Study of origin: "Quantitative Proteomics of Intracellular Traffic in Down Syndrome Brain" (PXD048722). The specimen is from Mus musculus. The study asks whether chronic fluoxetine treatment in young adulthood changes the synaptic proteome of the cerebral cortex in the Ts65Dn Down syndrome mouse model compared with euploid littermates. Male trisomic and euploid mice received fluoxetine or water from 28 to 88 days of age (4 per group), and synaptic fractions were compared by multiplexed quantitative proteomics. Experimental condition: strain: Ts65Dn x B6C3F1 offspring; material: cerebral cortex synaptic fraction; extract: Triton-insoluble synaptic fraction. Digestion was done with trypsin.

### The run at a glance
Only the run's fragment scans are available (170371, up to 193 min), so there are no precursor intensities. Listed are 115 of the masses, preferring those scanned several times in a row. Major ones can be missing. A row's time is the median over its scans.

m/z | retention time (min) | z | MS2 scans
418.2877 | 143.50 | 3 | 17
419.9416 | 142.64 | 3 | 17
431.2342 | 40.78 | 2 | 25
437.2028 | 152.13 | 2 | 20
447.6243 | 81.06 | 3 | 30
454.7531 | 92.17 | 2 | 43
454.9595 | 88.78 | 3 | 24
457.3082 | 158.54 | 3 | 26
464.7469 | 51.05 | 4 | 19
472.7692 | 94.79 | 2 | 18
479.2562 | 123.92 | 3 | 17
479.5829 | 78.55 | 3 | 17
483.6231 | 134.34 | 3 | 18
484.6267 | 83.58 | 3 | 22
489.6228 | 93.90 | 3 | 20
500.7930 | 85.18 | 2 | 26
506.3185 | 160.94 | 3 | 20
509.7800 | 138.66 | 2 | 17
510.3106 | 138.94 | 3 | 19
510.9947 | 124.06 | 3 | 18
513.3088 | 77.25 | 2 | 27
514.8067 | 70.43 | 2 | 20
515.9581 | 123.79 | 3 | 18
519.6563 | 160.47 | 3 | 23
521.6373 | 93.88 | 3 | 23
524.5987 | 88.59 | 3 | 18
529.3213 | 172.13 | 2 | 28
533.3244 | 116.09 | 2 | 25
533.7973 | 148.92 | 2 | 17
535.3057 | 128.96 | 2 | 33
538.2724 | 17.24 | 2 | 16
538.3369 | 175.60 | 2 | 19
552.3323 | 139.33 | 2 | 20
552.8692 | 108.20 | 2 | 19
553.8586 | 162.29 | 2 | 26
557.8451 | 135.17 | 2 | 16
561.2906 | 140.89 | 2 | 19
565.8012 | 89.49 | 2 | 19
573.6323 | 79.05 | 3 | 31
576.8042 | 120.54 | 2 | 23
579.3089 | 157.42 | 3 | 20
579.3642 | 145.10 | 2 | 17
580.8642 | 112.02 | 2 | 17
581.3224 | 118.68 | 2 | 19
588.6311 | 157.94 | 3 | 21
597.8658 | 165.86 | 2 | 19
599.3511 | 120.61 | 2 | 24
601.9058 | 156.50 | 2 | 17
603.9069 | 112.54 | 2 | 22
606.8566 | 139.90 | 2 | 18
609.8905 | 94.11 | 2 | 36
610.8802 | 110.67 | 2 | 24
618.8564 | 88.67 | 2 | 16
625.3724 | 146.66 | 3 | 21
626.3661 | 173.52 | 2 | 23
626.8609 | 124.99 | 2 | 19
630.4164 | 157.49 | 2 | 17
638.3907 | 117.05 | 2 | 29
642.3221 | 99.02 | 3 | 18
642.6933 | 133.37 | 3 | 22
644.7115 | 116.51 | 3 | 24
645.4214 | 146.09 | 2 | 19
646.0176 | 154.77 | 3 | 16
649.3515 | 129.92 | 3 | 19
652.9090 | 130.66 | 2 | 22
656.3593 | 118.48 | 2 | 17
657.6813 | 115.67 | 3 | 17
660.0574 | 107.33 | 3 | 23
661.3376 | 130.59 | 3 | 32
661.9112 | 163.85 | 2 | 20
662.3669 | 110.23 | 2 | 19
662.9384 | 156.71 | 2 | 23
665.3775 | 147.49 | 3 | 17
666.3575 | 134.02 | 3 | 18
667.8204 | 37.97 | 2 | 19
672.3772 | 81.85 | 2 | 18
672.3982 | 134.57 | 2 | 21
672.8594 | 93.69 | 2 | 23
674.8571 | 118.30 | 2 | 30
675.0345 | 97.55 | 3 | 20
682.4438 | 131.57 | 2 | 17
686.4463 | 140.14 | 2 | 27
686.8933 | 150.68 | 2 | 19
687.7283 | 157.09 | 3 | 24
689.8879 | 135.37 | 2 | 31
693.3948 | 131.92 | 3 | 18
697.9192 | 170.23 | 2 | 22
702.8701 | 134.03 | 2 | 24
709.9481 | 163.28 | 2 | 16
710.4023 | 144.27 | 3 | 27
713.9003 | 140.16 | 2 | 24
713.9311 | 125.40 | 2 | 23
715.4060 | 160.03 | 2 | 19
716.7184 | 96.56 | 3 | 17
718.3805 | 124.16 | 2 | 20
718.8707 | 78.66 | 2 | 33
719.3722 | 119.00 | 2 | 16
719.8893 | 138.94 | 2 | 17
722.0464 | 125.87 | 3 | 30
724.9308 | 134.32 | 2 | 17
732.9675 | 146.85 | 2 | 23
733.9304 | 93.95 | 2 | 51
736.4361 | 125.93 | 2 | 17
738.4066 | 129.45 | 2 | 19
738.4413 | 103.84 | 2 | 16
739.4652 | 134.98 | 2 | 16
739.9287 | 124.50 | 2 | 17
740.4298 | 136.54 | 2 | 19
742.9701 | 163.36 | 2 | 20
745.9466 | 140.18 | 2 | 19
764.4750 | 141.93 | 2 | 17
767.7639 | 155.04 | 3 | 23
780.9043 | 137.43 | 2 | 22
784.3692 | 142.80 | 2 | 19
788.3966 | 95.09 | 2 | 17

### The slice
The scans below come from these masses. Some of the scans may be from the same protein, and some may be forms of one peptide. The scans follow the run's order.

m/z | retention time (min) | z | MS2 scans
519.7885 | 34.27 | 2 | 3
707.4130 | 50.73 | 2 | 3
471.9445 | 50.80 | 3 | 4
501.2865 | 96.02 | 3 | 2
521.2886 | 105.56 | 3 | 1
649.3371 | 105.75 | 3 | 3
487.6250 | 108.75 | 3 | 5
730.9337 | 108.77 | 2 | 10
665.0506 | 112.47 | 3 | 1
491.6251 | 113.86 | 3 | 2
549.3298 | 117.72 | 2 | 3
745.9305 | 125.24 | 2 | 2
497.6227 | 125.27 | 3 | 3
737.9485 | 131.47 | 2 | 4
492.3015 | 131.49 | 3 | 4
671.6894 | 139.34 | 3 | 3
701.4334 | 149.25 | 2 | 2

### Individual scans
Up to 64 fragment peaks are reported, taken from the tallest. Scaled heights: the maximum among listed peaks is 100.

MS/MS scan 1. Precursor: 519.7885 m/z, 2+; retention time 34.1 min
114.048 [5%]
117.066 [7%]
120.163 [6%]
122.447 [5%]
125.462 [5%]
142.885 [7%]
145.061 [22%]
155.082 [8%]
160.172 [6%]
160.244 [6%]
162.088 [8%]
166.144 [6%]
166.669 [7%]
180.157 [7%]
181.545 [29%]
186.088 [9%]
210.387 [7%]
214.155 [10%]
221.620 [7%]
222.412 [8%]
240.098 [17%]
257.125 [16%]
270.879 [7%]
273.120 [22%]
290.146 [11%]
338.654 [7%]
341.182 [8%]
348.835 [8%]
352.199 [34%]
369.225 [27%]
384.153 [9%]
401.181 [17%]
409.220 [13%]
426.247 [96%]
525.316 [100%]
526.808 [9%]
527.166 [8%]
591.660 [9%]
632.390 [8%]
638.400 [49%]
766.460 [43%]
Interpreted peaks: 369.225 [y3 +PPR], 426.247 [y4 +G], 525.316 [y5 +V], 638.400 [y6 +I], 766.460 [y7 +Q], 145.061 [b2 +SG], 273.120 [b3 +Q], 401.181 [b4 +Q], 352.199 [y3-NH3], 409.220 [y4-NH3], 384.153 [b4-NH3], 117.066 [a2], 155.082 [int. GP], 186.088 [int. GQ], 257.125 [int. QQ]
Best hit: SGQQIVGPPR (almost certain)
From: NSFL1 cofactor p47 (Nsfl1c, Q9CZ44)

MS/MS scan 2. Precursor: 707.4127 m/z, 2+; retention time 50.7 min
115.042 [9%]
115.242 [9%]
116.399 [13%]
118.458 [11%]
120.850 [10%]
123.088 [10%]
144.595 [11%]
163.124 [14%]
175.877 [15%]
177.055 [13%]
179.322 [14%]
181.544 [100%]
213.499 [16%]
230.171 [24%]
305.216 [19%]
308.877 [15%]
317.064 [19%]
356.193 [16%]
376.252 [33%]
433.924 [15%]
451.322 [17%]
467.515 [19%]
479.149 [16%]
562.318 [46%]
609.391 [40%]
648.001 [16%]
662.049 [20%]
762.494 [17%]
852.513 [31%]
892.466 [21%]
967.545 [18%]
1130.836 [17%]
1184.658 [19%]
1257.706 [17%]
Interpreted peaks: 451.322 [y1 +K(tmtpro)], 609.391 [y3 +SA], 852.513 [y6 +GSV], 967.545 [y7 +D], 376.252 [b1 +(tmtpro)-A], 562.318 [b3 +AD], 892.466 [b7], 305.216 [whole tag]
Best hit: (tmtpro)-AADGSVSAK(tmtpro) (almost certain)
From: Noelin-2 (Olfm2, Q8BM13)

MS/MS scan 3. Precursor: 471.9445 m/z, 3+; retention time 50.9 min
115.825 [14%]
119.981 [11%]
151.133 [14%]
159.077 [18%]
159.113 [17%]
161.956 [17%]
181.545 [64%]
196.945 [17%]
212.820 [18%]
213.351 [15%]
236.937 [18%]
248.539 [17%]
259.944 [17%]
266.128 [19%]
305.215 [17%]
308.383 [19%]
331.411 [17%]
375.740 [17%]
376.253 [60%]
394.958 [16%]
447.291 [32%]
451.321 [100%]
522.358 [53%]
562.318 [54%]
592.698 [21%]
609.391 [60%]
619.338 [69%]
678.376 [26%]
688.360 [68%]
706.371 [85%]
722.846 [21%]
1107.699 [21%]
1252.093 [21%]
Same neutral mass as scan 2, at another charge and at about the same time. The peaks in common include scan 2's b1, b3, y1 and y3.
Interpreted peaks: 451.321 [y1 +K(tmtpro)], 522.358 [y2 +A], 609.391 [y3 +S], 376.253 [b1 +(tmtpro)-A], 447.291 [b2 +A], 562.318 [b3 +D], 619.338 [b4 +G], 706.371 [b5 +S], 688.360 [b5-H2O], 678.376 [a5], 159.077 [int. SA], 305.215 [whole tag]
Best hit: (tmtpro)-AADGSVSAK(tmtpro) (almost certain)
From: Noelin-2 (Olfm2, Q8BM13)

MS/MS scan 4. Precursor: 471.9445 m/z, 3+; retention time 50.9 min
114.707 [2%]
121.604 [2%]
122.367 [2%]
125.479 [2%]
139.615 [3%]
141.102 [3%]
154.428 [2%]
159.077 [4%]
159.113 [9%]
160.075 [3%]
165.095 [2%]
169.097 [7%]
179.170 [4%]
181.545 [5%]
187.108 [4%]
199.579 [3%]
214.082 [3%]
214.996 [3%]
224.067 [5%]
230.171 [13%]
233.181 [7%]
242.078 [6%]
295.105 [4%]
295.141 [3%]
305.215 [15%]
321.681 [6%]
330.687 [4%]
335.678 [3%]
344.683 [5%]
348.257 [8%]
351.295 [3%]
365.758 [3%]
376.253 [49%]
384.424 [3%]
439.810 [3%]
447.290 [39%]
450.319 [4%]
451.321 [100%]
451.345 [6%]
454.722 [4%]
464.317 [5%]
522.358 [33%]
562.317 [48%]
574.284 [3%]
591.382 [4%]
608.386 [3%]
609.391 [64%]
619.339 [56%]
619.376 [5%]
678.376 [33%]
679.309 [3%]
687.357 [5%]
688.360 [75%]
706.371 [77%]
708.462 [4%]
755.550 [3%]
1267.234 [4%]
The same precursor as scan 3 and at about the same time. The peaks in common include scan 3's b1, b2, b3, b4, b5, y1, y2 and y3.
Interpreted peaks: 451.321 [y1 +K(tmtpro)], 522.358 [y2 +A], 609.391 [y3 +S], 708.462 [y4 +V], 376.253 [b1 +(tmtpro)-A], 447.290 [b2 +A], 562.317 [b3 +D], 619.339 [b4 +G], 706.371 [b5 +S], 591.382 [y3-H2O], 688.360 [b5-H2O], 348.257 [a1], 678.376 [a5], 159.077 [int. SA], 159.113 [int. SV-CO], 169.097 [int. SV-H2O], 187.108 [int. SV], 305.215 [whole tag]
Best hit: (tmtpro)-AADGSVSAK(tmtpro) (almost certain)
From: Noelin-2 (Olfm2, Q8BM13)

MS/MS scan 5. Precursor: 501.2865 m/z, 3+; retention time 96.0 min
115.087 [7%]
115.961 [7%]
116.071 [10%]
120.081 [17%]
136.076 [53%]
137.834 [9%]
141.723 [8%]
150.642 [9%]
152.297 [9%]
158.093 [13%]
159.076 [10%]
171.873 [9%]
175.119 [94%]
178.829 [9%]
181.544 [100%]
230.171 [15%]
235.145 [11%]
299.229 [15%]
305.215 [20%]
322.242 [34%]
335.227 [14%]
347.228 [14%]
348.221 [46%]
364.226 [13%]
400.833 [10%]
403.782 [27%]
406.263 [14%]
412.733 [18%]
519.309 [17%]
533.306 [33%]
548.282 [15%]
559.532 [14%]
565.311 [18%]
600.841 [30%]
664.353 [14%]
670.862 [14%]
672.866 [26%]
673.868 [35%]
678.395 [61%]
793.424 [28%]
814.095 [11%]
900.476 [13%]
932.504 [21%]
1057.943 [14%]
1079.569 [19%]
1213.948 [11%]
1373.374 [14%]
Interpreted peaks: 175.119 [y1 +R], 565.311 [y4 +QYV], 678.395 [y5 +L], 793.424 [y6 +D], 406.263 [b1 +(tmtpro)-T], 412.733 [b4++ +FRD], 533.306 [b6++ +LQ], 158.093 [y1-NH3], 548.282 [y4-NH3], 932.504 [y7-NH3], 1079.569 [y8-NH3], 120.081 [immonium F], 136.076 [immonium Y], 305.215 [whole tag]
Best hit: (tmtpro)-TFRDLQYVR (highly likely)
From: Noelin-2 (Olfm2, Q8BM13)

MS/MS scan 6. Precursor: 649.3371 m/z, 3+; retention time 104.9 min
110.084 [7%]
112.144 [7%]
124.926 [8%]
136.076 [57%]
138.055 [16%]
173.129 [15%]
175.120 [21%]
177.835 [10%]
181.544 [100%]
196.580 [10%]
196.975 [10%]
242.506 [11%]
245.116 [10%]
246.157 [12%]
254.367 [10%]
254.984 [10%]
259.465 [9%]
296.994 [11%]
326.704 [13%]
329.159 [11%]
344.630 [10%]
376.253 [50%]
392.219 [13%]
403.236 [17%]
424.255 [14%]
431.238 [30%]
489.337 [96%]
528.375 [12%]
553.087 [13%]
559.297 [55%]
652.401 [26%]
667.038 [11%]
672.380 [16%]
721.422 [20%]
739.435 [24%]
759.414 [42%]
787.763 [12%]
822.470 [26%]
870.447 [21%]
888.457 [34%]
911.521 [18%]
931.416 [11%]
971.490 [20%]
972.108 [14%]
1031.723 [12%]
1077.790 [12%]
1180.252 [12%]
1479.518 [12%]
Interpreted peaks: 175.120 [y1 +R], 246.157 [y2 +A], 431.238 [y5 +GGA], 559.297 [y6 +Q], 672.380 [y7 +I], 759.414 [y8 +S], 888.457 [y9 +E], 376.253 [b1 +(tmtpro)-A], 489.337 [b2 +L], 652.401 [b3 +Y], 739.435 [b4 +S], 911.521 [b6 +TA], 870.447 [y9-H2O], 971.490 [y10-CH4SO], 721.422 [b4-H2O], 822.470 [b5-H2O], 136.076 [immonium Y]
Best hit: (tmtpro)-ALYSTAM(ox)ESIQGGAAR (almost certain)
From: Phosphatidylinositol 4-phosphate 5-kinase type-1 gamma (Pip5k1c, O70161)

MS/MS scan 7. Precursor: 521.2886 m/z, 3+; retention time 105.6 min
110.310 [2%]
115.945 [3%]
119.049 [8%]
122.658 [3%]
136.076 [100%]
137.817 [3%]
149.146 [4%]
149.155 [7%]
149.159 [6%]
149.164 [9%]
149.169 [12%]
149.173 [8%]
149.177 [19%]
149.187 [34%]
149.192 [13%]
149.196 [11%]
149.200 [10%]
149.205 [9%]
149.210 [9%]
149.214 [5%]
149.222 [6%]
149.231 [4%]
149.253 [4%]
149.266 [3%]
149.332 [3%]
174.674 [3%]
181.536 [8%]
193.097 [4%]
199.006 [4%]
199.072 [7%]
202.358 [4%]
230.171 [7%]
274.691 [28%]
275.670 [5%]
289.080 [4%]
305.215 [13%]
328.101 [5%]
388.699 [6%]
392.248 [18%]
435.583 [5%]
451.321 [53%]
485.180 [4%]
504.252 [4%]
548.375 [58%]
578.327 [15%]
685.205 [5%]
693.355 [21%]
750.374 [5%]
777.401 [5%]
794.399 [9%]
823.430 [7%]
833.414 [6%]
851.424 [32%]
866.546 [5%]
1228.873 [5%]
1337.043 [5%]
Interpreted peaks: 451.321 [y1 +K(tmtpro)], 548.375 [y2 +P], 274.691 [y2++], 392.248 [b1 +(tmtpro)-S], 578.327 [b2 +W], 693.355 [b3 +D], 794.399 [b4 +T], 851.424 [b5 +G], 833.414 [b5-H2O], 823.430 [a5], 136.076 [immonium Y], 305.215 [whole tag]
Best hit: (tmtpro)-SWDTGYPK(tmtpro) (almost certain)
From: Noelin-2 (Olfm2, Q8BM13)

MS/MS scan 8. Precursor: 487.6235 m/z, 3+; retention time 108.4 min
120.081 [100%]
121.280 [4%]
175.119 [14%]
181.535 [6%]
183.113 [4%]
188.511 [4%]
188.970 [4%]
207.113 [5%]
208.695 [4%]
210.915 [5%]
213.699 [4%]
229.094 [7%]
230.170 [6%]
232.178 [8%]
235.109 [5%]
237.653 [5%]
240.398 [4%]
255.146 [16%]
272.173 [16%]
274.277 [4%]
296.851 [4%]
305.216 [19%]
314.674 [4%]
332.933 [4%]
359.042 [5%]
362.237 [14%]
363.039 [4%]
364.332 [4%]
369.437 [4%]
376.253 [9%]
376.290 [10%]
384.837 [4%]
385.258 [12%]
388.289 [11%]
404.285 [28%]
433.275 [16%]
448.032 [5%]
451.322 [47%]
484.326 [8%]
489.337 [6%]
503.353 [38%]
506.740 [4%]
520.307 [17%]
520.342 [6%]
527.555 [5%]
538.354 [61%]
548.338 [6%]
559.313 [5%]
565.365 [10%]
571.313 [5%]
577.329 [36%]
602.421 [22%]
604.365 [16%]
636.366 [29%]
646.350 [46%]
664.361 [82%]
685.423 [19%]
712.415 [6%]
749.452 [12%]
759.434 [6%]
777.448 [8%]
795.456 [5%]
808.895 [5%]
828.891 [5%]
Interpreted peaks: 175.119 [y1 +R], 272.173 [y2 +P], 385.258 [y3 +L], 484.326 [y4 +V], 712.415 [y6 +NN], 404.285 [b1 +(tmtpro)-V], 503.353 [b2 +V], 602.421 [b3 +V], 749.452 [b4 +M(ox)], 255.146 [y2-NH3], 376.290 [a1], 305.216 [whole tag]
Best hit: (tmtpro)-VVVM(ox)NNVLPR (almost certain)
From: Phosphatidylinositol 4-phosphate 5-kinase type-1 gamma (Pip5k1c, O70161)

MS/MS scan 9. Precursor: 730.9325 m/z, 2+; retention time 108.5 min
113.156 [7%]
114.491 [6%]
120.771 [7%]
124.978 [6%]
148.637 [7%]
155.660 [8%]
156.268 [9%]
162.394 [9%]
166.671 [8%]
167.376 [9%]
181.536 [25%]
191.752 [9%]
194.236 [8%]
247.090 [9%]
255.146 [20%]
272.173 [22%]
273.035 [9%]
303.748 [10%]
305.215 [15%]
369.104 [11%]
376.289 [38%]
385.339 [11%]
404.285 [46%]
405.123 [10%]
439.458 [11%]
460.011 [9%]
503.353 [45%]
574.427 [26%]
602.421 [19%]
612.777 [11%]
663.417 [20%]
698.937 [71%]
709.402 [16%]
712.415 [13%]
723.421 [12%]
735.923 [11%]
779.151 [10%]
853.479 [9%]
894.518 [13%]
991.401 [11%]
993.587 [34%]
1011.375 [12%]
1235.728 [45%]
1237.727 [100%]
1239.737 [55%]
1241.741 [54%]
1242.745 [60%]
Same neutral mass as scan 8, in a different charge state and at about the same time. The peaks in common include that scan's b1, b2, b3, y2 and y6.
Interpreted peaks: 272.173 [y2 +PR], 712.415 [y6], 404.285 [b1 +(tmtpro)-V], 503.353 [b2 +V], 602.421 [b3 +V], 255.146 [y2-NH3], 894.518 [y8-CH4SO], 993.587 [y9-CH4SO], 376.289 [a1], 574.427 [a3], 698.937 [precursor-CH4SO++], 305.215 [whole tag]
Best hit: (tmtpro)-VVVM(ox)NNVLPR (almost certain)
From: Phosphatidylinositol 4-phosphate 5-kinase type-1 gamma (Pip5k1c, O70161)

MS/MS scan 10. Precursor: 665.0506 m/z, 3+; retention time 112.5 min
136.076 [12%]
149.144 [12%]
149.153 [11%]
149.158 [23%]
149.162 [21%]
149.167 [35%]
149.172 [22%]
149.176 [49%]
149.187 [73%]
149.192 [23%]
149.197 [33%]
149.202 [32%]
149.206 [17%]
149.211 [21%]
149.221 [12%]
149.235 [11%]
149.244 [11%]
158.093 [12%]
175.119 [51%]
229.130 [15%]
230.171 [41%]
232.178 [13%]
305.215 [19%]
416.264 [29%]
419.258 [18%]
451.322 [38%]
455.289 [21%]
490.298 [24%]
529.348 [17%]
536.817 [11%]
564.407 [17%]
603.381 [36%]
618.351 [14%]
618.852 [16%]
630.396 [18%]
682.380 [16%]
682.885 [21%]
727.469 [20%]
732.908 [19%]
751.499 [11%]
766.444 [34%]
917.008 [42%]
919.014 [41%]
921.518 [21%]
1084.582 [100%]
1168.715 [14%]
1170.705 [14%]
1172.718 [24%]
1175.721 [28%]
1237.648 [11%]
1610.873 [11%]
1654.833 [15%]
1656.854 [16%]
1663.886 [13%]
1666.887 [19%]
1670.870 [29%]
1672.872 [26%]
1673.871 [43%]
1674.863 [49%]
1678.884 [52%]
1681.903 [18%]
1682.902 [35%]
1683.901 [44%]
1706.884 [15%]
Interpreted peaks: 175.119 [y1 +R], 416.264 [y4 +GLA], 529.348 [y5 +L], 630.396 [y6 +T], 921.518 [y8 +YQ], 1084.582 [y9 +Y], 455.289 [b3++ +(tmtpro)-GK(tmtpro)D], 536.817 [b4++ +Y], 618.351 [b5++ +Y], 682.380 [b6++ +Q], 732.908 [b7++ +T], 158.093 [y1-NH3], 229.130 [y2-NH3], 136.076 [immonium Y], 305.215 [whole tag], 618.852 [b5++ 13C], 682.885 [b6++ 13C]
Best hit: (tmtpro)-GK(tmtpro)DYYQTLGLAR (almost certain)
From: DnaJ homolog subfamily B member 1 (Dnajb1, Q9QYJ3)

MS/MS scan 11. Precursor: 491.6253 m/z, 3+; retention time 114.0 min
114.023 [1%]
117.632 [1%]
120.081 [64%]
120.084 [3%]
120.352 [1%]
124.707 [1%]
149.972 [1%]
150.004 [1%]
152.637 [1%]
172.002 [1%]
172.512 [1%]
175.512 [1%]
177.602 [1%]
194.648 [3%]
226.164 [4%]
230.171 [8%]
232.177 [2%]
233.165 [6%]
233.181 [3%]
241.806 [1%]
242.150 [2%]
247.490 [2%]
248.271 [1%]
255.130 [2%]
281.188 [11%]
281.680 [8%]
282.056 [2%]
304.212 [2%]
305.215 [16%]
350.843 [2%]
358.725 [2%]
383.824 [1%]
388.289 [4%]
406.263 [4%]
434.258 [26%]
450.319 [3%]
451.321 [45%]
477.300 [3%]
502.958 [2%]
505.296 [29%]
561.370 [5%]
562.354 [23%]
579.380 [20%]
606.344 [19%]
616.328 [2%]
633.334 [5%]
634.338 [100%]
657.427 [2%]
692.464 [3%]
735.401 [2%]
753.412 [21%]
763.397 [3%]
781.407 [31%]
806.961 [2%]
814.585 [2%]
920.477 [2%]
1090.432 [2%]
Interpreted peaks: 451.321 [y1 +K(tmtpro)], 226.164 [y1++], 579.380 [y2 +Q], 692.464 [y3 +L], 434.258 [b1 +(tmtpro)-E], 505.296 [b2 +A], 634.338 [b3 +E], 781.407 [b4 +F], 561.370 [y2-H2O], 562.354 [y2-NH3], 281.680 [y2-NH3++], 616.328 [b3-H2O], 763.397 [b4-H2O], 406.263 [a1], 477.300 [a2], 606.344 [a3], 753.412 [a4], 242.150 [int. LQ], 120.081 [immonium F], 305.215 [whole tag]
Best hit: (tmtpro)-EAEFLQK(tmtpro) (almost certain)
From: Phosphatidylinositol 4-phosphate 5-kinase type-1 gamma (Pip5k1c, O70161) (or a close relative)

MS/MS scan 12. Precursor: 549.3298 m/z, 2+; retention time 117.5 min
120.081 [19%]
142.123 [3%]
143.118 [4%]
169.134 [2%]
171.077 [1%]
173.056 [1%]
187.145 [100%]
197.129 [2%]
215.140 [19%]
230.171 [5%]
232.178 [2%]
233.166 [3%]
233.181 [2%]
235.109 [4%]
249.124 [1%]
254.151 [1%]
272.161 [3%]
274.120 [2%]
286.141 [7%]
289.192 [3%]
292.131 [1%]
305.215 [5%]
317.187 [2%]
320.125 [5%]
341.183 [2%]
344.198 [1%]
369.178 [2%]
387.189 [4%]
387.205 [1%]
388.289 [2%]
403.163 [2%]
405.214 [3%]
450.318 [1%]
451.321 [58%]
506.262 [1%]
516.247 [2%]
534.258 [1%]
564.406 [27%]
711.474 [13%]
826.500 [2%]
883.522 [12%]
Interpreted peaks: 451.321 [y1 +K(tmtpro)], 564.406 [y2 +L], 711.474 [y3 +F], 826.500 [y4 +D], 883.522 [y5 +G], 215.140 [b2 +TI], 272.161 [b3 +G], 387.189 [b4 +D], 534.258 [b5 +F], 197.129 [b2-H2O], 254.151 [b3-H2O], 369.178 [b4-H2O], 516.247 [b5-H2O], 187.145 [a2], 506.262 [a5], 173.056 [int. GD], 286.141 [int. IGD], 320.125 [int. GDF], 120.081 [immonium F], 305.215 [whole tag]
Best hit: TIGDFLK(tmtpro) (about even); alternatively TLGDFIK(tmtpro) (about even)
The I/L forms fit the peaks equally well.
From: Noelin-2 (Olfm2, Q8BM13) (or a close relative)

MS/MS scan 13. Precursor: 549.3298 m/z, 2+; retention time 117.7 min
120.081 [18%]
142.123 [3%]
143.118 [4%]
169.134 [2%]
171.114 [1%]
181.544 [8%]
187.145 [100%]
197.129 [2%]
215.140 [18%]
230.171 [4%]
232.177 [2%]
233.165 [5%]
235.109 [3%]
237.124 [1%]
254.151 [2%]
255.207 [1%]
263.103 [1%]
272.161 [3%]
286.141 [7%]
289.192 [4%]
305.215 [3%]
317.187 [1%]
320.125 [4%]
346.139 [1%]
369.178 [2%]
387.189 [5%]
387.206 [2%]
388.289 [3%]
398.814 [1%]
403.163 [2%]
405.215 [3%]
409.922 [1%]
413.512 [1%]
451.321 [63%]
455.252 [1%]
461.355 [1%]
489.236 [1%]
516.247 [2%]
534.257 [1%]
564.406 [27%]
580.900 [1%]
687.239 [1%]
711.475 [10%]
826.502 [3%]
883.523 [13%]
Interpreted peaks: 451.321 [y1 +K(tmtpro)], 564.406 [y2 +L], 711.475 [y3 +F], 826.502 [y4 +D], 883.523 [y5 +G], 215.140 [b2 +TI], 272.161 [b3 +G], 387.189 [b4 +D], 534.257 [b5 +F], 197.129 [b2-H2O], 254.151 [b3-H2O], 369.178 [b4-H2O], 516.247 [b5-H2O], 187.145 [a2], 143.118 [int. IG-CO], 171.114 [int. IG], 235.109 [int. DF-CO], 263.103 [int. DF], 286.141 [int. IGD], 320.125 [int. GDF], 120.081 [immonium F], 305.215 [whole tag]
Best hit: TIGDFLK(tmtpro) (about even); alternatively TLGDFIK(tmtpro) (about even)
The I/L forms fit the peaks equally well.
From: Noelin-2 (Olfm2, Q8BM13) (or a close relative)

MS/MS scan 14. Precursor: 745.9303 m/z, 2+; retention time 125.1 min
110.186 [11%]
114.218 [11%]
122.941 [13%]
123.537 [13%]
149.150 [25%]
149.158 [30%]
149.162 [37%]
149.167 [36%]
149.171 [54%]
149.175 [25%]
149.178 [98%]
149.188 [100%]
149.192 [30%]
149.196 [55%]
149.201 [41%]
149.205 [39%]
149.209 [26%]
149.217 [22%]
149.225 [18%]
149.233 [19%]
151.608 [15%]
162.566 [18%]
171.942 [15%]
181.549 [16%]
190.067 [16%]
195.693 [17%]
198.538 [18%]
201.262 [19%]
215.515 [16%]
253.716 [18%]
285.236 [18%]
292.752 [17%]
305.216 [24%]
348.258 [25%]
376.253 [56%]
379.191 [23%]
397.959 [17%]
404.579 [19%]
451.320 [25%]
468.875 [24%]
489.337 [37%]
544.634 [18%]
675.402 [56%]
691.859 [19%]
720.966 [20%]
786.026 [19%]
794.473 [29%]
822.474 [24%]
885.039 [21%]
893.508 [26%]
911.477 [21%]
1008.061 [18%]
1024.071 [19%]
Interpreted peaks: 451.320 [y1 +K(tmtpro)], 376.253 [b1 +(tmtpro)-A], 489.337 [b2 +I], 675.402 [b4 +AD], 822.474 [b5 +F], 893.508 [b6 +A], 348.258 [a1], 794.473 [a5], 305.216 [whole tag]
Best hit: (tmtpro)-AIADFAM(ox)K(tmtpro) (almost certain)
From: Adenylate cyclase type 5 (Adcy5, P84309)

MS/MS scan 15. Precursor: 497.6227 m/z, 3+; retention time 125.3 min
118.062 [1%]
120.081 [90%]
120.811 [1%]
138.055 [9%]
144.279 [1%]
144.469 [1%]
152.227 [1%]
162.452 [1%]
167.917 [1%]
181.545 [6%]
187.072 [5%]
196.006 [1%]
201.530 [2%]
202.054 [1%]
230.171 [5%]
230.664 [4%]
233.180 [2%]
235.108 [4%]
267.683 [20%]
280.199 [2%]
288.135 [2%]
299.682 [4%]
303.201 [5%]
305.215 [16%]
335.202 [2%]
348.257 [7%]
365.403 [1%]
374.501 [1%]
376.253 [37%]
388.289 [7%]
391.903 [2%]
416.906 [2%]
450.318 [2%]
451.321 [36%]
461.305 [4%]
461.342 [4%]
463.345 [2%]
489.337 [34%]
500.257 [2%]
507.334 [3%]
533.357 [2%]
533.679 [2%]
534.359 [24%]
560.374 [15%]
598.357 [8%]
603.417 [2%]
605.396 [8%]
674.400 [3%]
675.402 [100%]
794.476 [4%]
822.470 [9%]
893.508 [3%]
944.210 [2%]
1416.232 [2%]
Same neutral mass as scan 14, in a different charge state and at about the same time. Shared peaks include scan 14's b1, b2, b4, b5, b6 and y1.
Interpreted peaks: 451.321 [y1 +K(tmtpro)], 598.357 [y2 +M(ox)], 299.682 [y2++], 335.202 [y3++ +A], 376.253 [b1 +(tmtpro)-A], 489.337 [b2 +I], 560.374 [b3 +A], 675.402 [b4 +D], 822.470 [b5 +F], 893.508 [b6 +A], 534.359 [y2-CH4SO], 267.683 [y2-CH4SO++], 605.396 [y3-CH4SO], 303.201 [y3-CH4SO++], 348.257 [a1], 461.342 [a2], 794.476 [a5], 187.072 [int. AD], 120.081 [immonium F], 305.215 [whole tag]
Best hit: (tmtpro)-AIADFAM(ox)K(tmtpro) (almost certain)
From: Adenylate cyclase type 5 (Adcy5, P84309)

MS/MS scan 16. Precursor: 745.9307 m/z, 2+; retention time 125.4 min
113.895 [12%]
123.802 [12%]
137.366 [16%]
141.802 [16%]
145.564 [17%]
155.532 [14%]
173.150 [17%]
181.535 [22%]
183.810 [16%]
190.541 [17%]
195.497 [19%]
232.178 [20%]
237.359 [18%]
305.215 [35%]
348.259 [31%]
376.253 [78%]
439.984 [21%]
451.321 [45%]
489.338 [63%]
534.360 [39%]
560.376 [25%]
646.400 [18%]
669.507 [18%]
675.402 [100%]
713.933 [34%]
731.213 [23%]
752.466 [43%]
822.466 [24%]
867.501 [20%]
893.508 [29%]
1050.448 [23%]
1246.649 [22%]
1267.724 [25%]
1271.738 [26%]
Same neutral mass as scan 15, in a different charge state and at about the same time. Recurring here: scan 15's b1, b2, b3, b4, b5, b6 and y1.
Interpreted peaks: 451.321 [y1 +K(tmtpro)], 376.253 [b1 +(tmtpro)-A], 489.338 [b2 +I], 560.376 [b3 +A], 675.402 [b4 +D], 822.466 [b5 +F], 893.508 [b6 +A], 534.360 [y2-CH4SO], 752.466 [y4-CH4SO], 348.259 [a1], 713.933 [precursor-CH4SO++], 305.215 [whole tag]
Best hit: (tmtpro)-AIADFAM(ox)K(tmtpro) (almost certain)
From: Adenylate cyclase type 5 (Adcy5, P84309)

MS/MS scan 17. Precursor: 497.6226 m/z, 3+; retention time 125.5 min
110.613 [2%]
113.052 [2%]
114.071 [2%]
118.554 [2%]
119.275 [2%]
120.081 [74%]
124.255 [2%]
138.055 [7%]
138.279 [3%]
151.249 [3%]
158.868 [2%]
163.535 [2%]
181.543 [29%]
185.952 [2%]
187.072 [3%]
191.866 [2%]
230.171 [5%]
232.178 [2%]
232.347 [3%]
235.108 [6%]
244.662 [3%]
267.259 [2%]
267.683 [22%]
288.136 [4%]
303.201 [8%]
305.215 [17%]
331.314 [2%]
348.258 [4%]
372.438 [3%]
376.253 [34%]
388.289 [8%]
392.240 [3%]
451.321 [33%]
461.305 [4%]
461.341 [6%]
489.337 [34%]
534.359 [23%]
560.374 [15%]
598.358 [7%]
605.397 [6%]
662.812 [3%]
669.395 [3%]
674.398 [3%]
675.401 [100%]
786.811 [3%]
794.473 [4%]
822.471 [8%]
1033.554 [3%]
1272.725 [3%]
The same neutral mass as scan 14, at another charge and at about the same time. Shared peaks include scan 14's b1, b2, b4, b5 and y1.
Interpreted peaks: 451.321 [y1 +K(tmtpro)], 598.358 [y2 +M(ox)], 669.395 [y3 +A], 376.253 [b1 +(tmtpro)-A], 489.337 [b2 +I], 560.374 [b3 +A], 675.401 [b4 +D], 822.471 [b5 +F], 534.359 [y2-CH4SO], 605.397 [y3-CH4SO], 348.258 [a1], 461.341 [a2], 794.473 [a5], 187.072 [int. AD], 120.081 [immonium F], 305.215 [whole tag]
Best hit: (tmtpro)-AIADFAM(ox)K(tmtpro) (almost certain)
From: Adenylate cyclase type 5 (Adcy5, P84309)

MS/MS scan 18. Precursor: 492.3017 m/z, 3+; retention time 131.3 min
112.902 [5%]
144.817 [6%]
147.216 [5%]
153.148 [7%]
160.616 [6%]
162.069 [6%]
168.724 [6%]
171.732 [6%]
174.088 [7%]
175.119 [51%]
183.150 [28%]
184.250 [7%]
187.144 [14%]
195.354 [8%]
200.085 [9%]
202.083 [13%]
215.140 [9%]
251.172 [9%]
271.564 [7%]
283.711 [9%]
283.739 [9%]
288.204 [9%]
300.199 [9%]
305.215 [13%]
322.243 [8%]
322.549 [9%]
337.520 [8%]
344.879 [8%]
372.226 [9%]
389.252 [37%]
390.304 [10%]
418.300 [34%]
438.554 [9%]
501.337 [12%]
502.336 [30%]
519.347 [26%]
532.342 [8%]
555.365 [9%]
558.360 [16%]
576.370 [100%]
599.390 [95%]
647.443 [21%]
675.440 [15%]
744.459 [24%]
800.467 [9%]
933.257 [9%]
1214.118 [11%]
Interpreted peaks: 175.119 [y1 +R], 288.204 [y2 +I], 389.252 [y3 +T], 502.336 [y4 +I], 599.390 [y5 +P], 300.199 [y5++], 800.467 [y7 +SN], 418.300 [b1 +(tmtpro)-L], 519.347 [b2 +T], 576.370 [b3 +G], 675.440 [b4 +V], 372.226 [y3-NH3], 501.337 [b2-H2O], 558.360 [b3-H2O], 744.459 [b5-H2O], 390.304 [a1], 647.443 [a4], 174.088 [int. SN-CO], 187.144 [int. IT-CO], 202.083 [int. SN], 215.140 [int. IT], 305.215 [whole tag]
Best hit: (tmtpro)-LTGVSNPITIR (almost certain)
From: Noelin-2 (Olfm2, Q8BM13)

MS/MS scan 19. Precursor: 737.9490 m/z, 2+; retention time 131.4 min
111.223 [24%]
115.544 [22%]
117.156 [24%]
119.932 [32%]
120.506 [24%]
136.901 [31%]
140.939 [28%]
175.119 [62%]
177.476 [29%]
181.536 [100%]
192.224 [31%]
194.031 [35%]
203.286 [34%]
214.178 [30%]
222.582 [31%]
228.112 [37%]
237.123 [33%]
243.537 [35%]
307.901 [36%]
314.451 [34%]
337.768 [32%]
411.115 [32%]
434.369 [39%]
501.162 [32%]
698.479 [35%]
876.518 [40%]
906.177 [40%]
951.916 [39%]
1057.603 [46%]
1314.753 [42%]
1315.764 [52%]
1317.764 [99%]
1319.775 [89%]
Interpreted peaks: 175.119 [y1 +R], 1057.603 [y10], 876.518 [b6]
Best hit: (tmtpro)-LTGVSNPITIR (highly likely)
From: Noelin-2 (Olfm2, Q8BM13)

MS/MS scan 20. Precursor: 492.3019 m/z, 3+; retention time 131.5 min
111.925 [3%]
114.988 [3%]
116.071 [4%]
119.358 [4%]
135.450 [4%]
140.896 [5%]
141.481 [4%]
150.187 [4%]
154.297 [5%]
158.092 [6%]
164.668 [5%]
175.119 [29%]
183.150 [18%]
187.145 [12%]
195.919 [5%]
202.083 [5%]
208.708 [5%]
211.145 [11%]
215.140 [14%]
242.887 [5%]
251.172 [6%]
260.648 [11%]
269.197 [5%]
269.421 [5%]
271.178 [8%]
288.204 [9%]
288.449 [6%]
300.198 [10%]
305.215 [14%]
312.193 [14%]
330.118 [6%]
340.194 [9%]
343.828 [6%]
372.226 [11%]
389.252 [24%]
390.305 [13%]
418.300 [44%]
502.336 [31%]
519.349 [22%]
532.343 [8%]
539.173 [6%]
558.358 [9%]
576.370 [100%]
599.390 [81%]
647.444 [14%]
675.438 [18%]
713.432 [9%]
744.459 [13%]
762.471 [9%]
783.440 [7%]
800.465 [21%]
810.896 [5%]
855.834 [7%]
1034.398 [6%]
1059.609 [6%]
Same precursor as scan 18 and at about the same time. The peaks in common include scan 18's b4, y1, y2, y3, y4, y5, y5++ and y7.
Interpreted peaks: 175.119 [y1 +R], 288.204 [y2 +I], 389.252 [y3 +T], 502.336 [y4 +I], 599.390 [y5 +P], 300.198 [y5++], 713.432 [y6 +N], 800.465 [y7 +S], 418.300 [b1 +(tmtpro)-L], 519.349 [b2 +T], 576.370 [b3 +G], 675.438 [b4 +V], 762.471 [b5 +S], 158.092 [y1-NH3], 271.178 [y2-NH3], 372.226 [y3-NH3], 783.440 [y7-NH3], 558.358 [b3-H2O], 744.459 [b5-H2O], 390.305 [a1], 647.444 [a4], 183.150 [int. PI-CO], 187.145 [int. IT-CO], 202.083 [int. SN], 211.145 [int. PI], 215.140 [int. IT], 312.193 [int. PIT], 305.215 [whole tag]
Best hit: (tmtpro)-LTGVSNPITIR (almost certain)
From: Noelin-2 (Olfm2, Q8BM13)

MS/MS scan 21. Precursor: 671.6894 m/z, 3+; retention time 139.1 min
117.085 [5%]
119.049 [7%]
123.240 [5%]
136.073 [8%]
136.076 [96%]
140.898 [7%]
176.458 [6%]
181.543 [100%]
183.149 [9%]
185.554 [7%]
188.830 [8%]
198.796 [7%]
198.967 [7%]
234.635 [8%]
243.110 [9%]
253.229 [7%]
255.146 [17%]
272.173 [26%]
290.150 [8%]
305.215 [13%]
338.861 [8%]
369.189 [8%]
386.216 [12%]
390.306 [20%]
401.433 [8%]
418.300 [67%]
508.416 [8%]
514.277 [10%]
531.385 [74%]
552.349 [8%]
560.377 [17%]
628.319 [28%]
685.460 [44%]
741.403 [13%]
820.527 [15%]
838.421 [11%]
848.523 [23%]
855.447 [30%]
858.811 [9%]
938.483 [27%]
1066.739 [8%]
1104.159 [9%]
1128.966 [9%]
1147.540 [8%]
Interpreted peaks: 272.173 [y2 +PR], 386.216 [y3 +N], 514.277 [y4 +Q], 628.319 [y5 +N], 741.403 [y6 +L], 855.447 [y7 +N], 418.300 [b1 +(tmtpro)-L], 531.385 [b2 +L], 685.460 [b4 +PG], 848.523 [b5 +Y], 255.146 [y2-NH3], 369.189 [y3-NH3], 838.421 [y7-NH3], 938.483 [y8-CH4SO], 390.306 [a1], 820.527 [a5], 243.110 [int. NQ], 136.076 [immonium Y], 305.215 [whole tag]
Best hit: (tmtpro)-LLPGYYM(ox)NLNQNPR (almost certain)
From: Phosphatidylinositol 4-phosphate 5-kinase type-1 gamma (Pip5k1c, O70161) (or a close relative)

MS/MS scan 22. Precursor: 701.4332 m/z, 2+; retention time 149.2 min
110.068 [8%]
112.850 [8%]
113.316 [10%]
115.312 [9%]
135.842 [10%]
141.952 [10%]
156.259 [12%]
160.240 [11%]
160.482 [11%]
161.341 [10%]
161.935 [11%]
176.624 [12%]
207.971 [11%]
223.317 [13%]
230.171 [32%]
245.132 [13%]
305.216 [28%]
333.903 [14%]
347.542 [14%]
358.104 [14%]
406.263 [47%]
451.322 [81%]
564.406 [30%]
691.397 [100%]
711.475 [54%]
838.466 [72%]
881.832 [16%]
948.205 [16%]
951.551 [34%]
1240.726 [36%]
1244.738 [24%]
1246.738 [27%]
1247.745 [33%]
Interpreted peaks: 451.322 [y1 +K(tmtpro)], 564.406 [y2 +I], 711.475 [y3 +F], 406.263 [b1 +(tmtpro)-T], 691.397 [b4 +LGD], 838.466 [b5 +F], 951.551 [b6 +I], 305.216 [whole tag]
Best hit: (tmtpro)-TLGDFIK(tmtpro) (more likely than not)
From: Noelin-2 (Olfm2, Q8BM13) (or a close relative), if the peptide is right

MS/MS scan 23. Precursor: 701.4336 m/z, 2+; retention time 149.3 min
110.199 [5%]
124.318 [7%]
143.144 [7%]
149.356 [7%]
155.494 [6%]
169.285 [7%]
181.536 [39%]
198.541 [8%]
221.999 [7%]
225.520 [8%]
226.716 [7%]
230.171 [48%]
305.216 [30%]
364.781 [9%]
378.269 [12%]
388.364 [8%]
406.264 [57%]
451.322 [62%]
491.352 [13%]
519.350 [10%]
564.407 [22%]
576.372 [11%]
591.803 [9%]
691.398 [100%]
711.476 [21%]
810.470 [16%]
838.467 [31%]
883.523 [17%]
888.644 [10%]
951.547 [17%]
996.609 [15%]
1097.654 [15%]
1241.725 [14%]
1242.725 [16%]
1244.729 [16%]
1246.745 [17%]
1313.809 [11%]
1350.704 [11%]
Interpreted peaks: 451.322 [y1 +K(tmtpro)], 564.407 [y2 +I], 711.476 [y3 +F], 883.523 [y5 +GD], 996.609 [y6 +L], 406.264 [b1 +(tmtpro)-T], 519.350 [b2 +L], 576.372 [b3 +G], 691.398 [b4 +D], 838.467 [b5 +F], 951.547 [b6 +I], 378.269 [a1], 491.352 [a2], 810.470 [a5], 305.216 [whole tag]
Best hit: (tmtpro)-TLGDFIK(tmtpro) (highly likely)
From: Noelin-2 (Olfm2, Q8BM13) (or a close relative)

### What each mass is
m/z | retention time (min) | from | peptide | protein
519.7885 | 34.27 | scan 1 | SGQQIVGPPR | Nsfl1c
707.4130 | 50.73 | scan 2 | (tmtpro)-AADGSVSAK(tmtpro) | Olfm2
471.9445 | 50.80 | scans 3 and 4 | (tmtpro)-AADGSVSAK(tmtpro) | Olfm2
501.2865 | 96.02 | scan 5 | (tmtpro)-TFRDLQYVR | Olfm2
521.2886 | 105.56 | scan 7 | (tmtpro)-SWDTGYPK(tmtpro) | Olfm2
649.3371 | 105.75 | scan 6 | (tmtpro)-ALYSTAM(ox)ESIQGGAAR | Pip5k1c
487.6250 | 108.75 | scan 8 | (tmtpro)-VVVM(ox)NNVLPR | Pip5k1c
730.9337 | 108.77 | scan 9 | (tmtpro)-VVVM(ox)NNVLPR | Pip5k1c
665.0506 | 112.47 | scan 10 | (tmtpro)-GK(tmtpro)DYYQTLGLAR | Dnajb1
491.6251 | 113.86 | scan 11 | (tmtpro)-EAEFLQK(tmtpro) | Pip5k1c (or a close relative)
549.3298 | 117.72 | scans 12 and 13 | TIGDFLK(tmtpro) (I or L uncertain) | Olfm2 (or a close relative)
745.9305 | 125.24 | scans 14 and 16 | (tmtpro)-AIADFAM(ox)K(tmtpro) | Adcy5
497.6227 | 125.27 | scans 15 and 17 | (tmtpro)-AIADFAM(ox)K(tmtpro) | Adcy5
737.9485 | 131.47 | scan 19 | (tmtpro)-LTGVSNPITIR | Olfm2
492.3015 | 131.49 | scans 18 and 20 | (tmtpro)-LTGVSNPITIR | Olfm2
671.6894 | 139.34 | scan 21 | (tmtpro)-LLPGYYM(ox)NLNQNPR | Pip5k1c (or a close relative)
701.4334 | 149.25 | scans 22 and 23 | (tmtpro)-TLGDFIK(tmtpro) | Olfm2 (or a close relative)

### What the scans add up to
- Scans 2, 3, 4, 5, 7, 12, 13, 18, 19, 20 and 23: 6 peptides of Noelin-2 (Olfm2, Q8BM13). These scans cover residues 80-88, 103-111, 192-202, 241-247 and 354-361 of its 448 residues. 2 of the peptides could also come from a close relative. Scan 22 may belong here too.
- Scans 6, 8, 9, 11 and 21: 4 peptides of Phosphatidylinositol 4-phosphate 5-kinase type-1 gamma (Pip5k1c, O70161). These scans cover residues 194-214, 235-244 and 352-367 of its 661 residues. 2 of the peptides could also come from a close relative.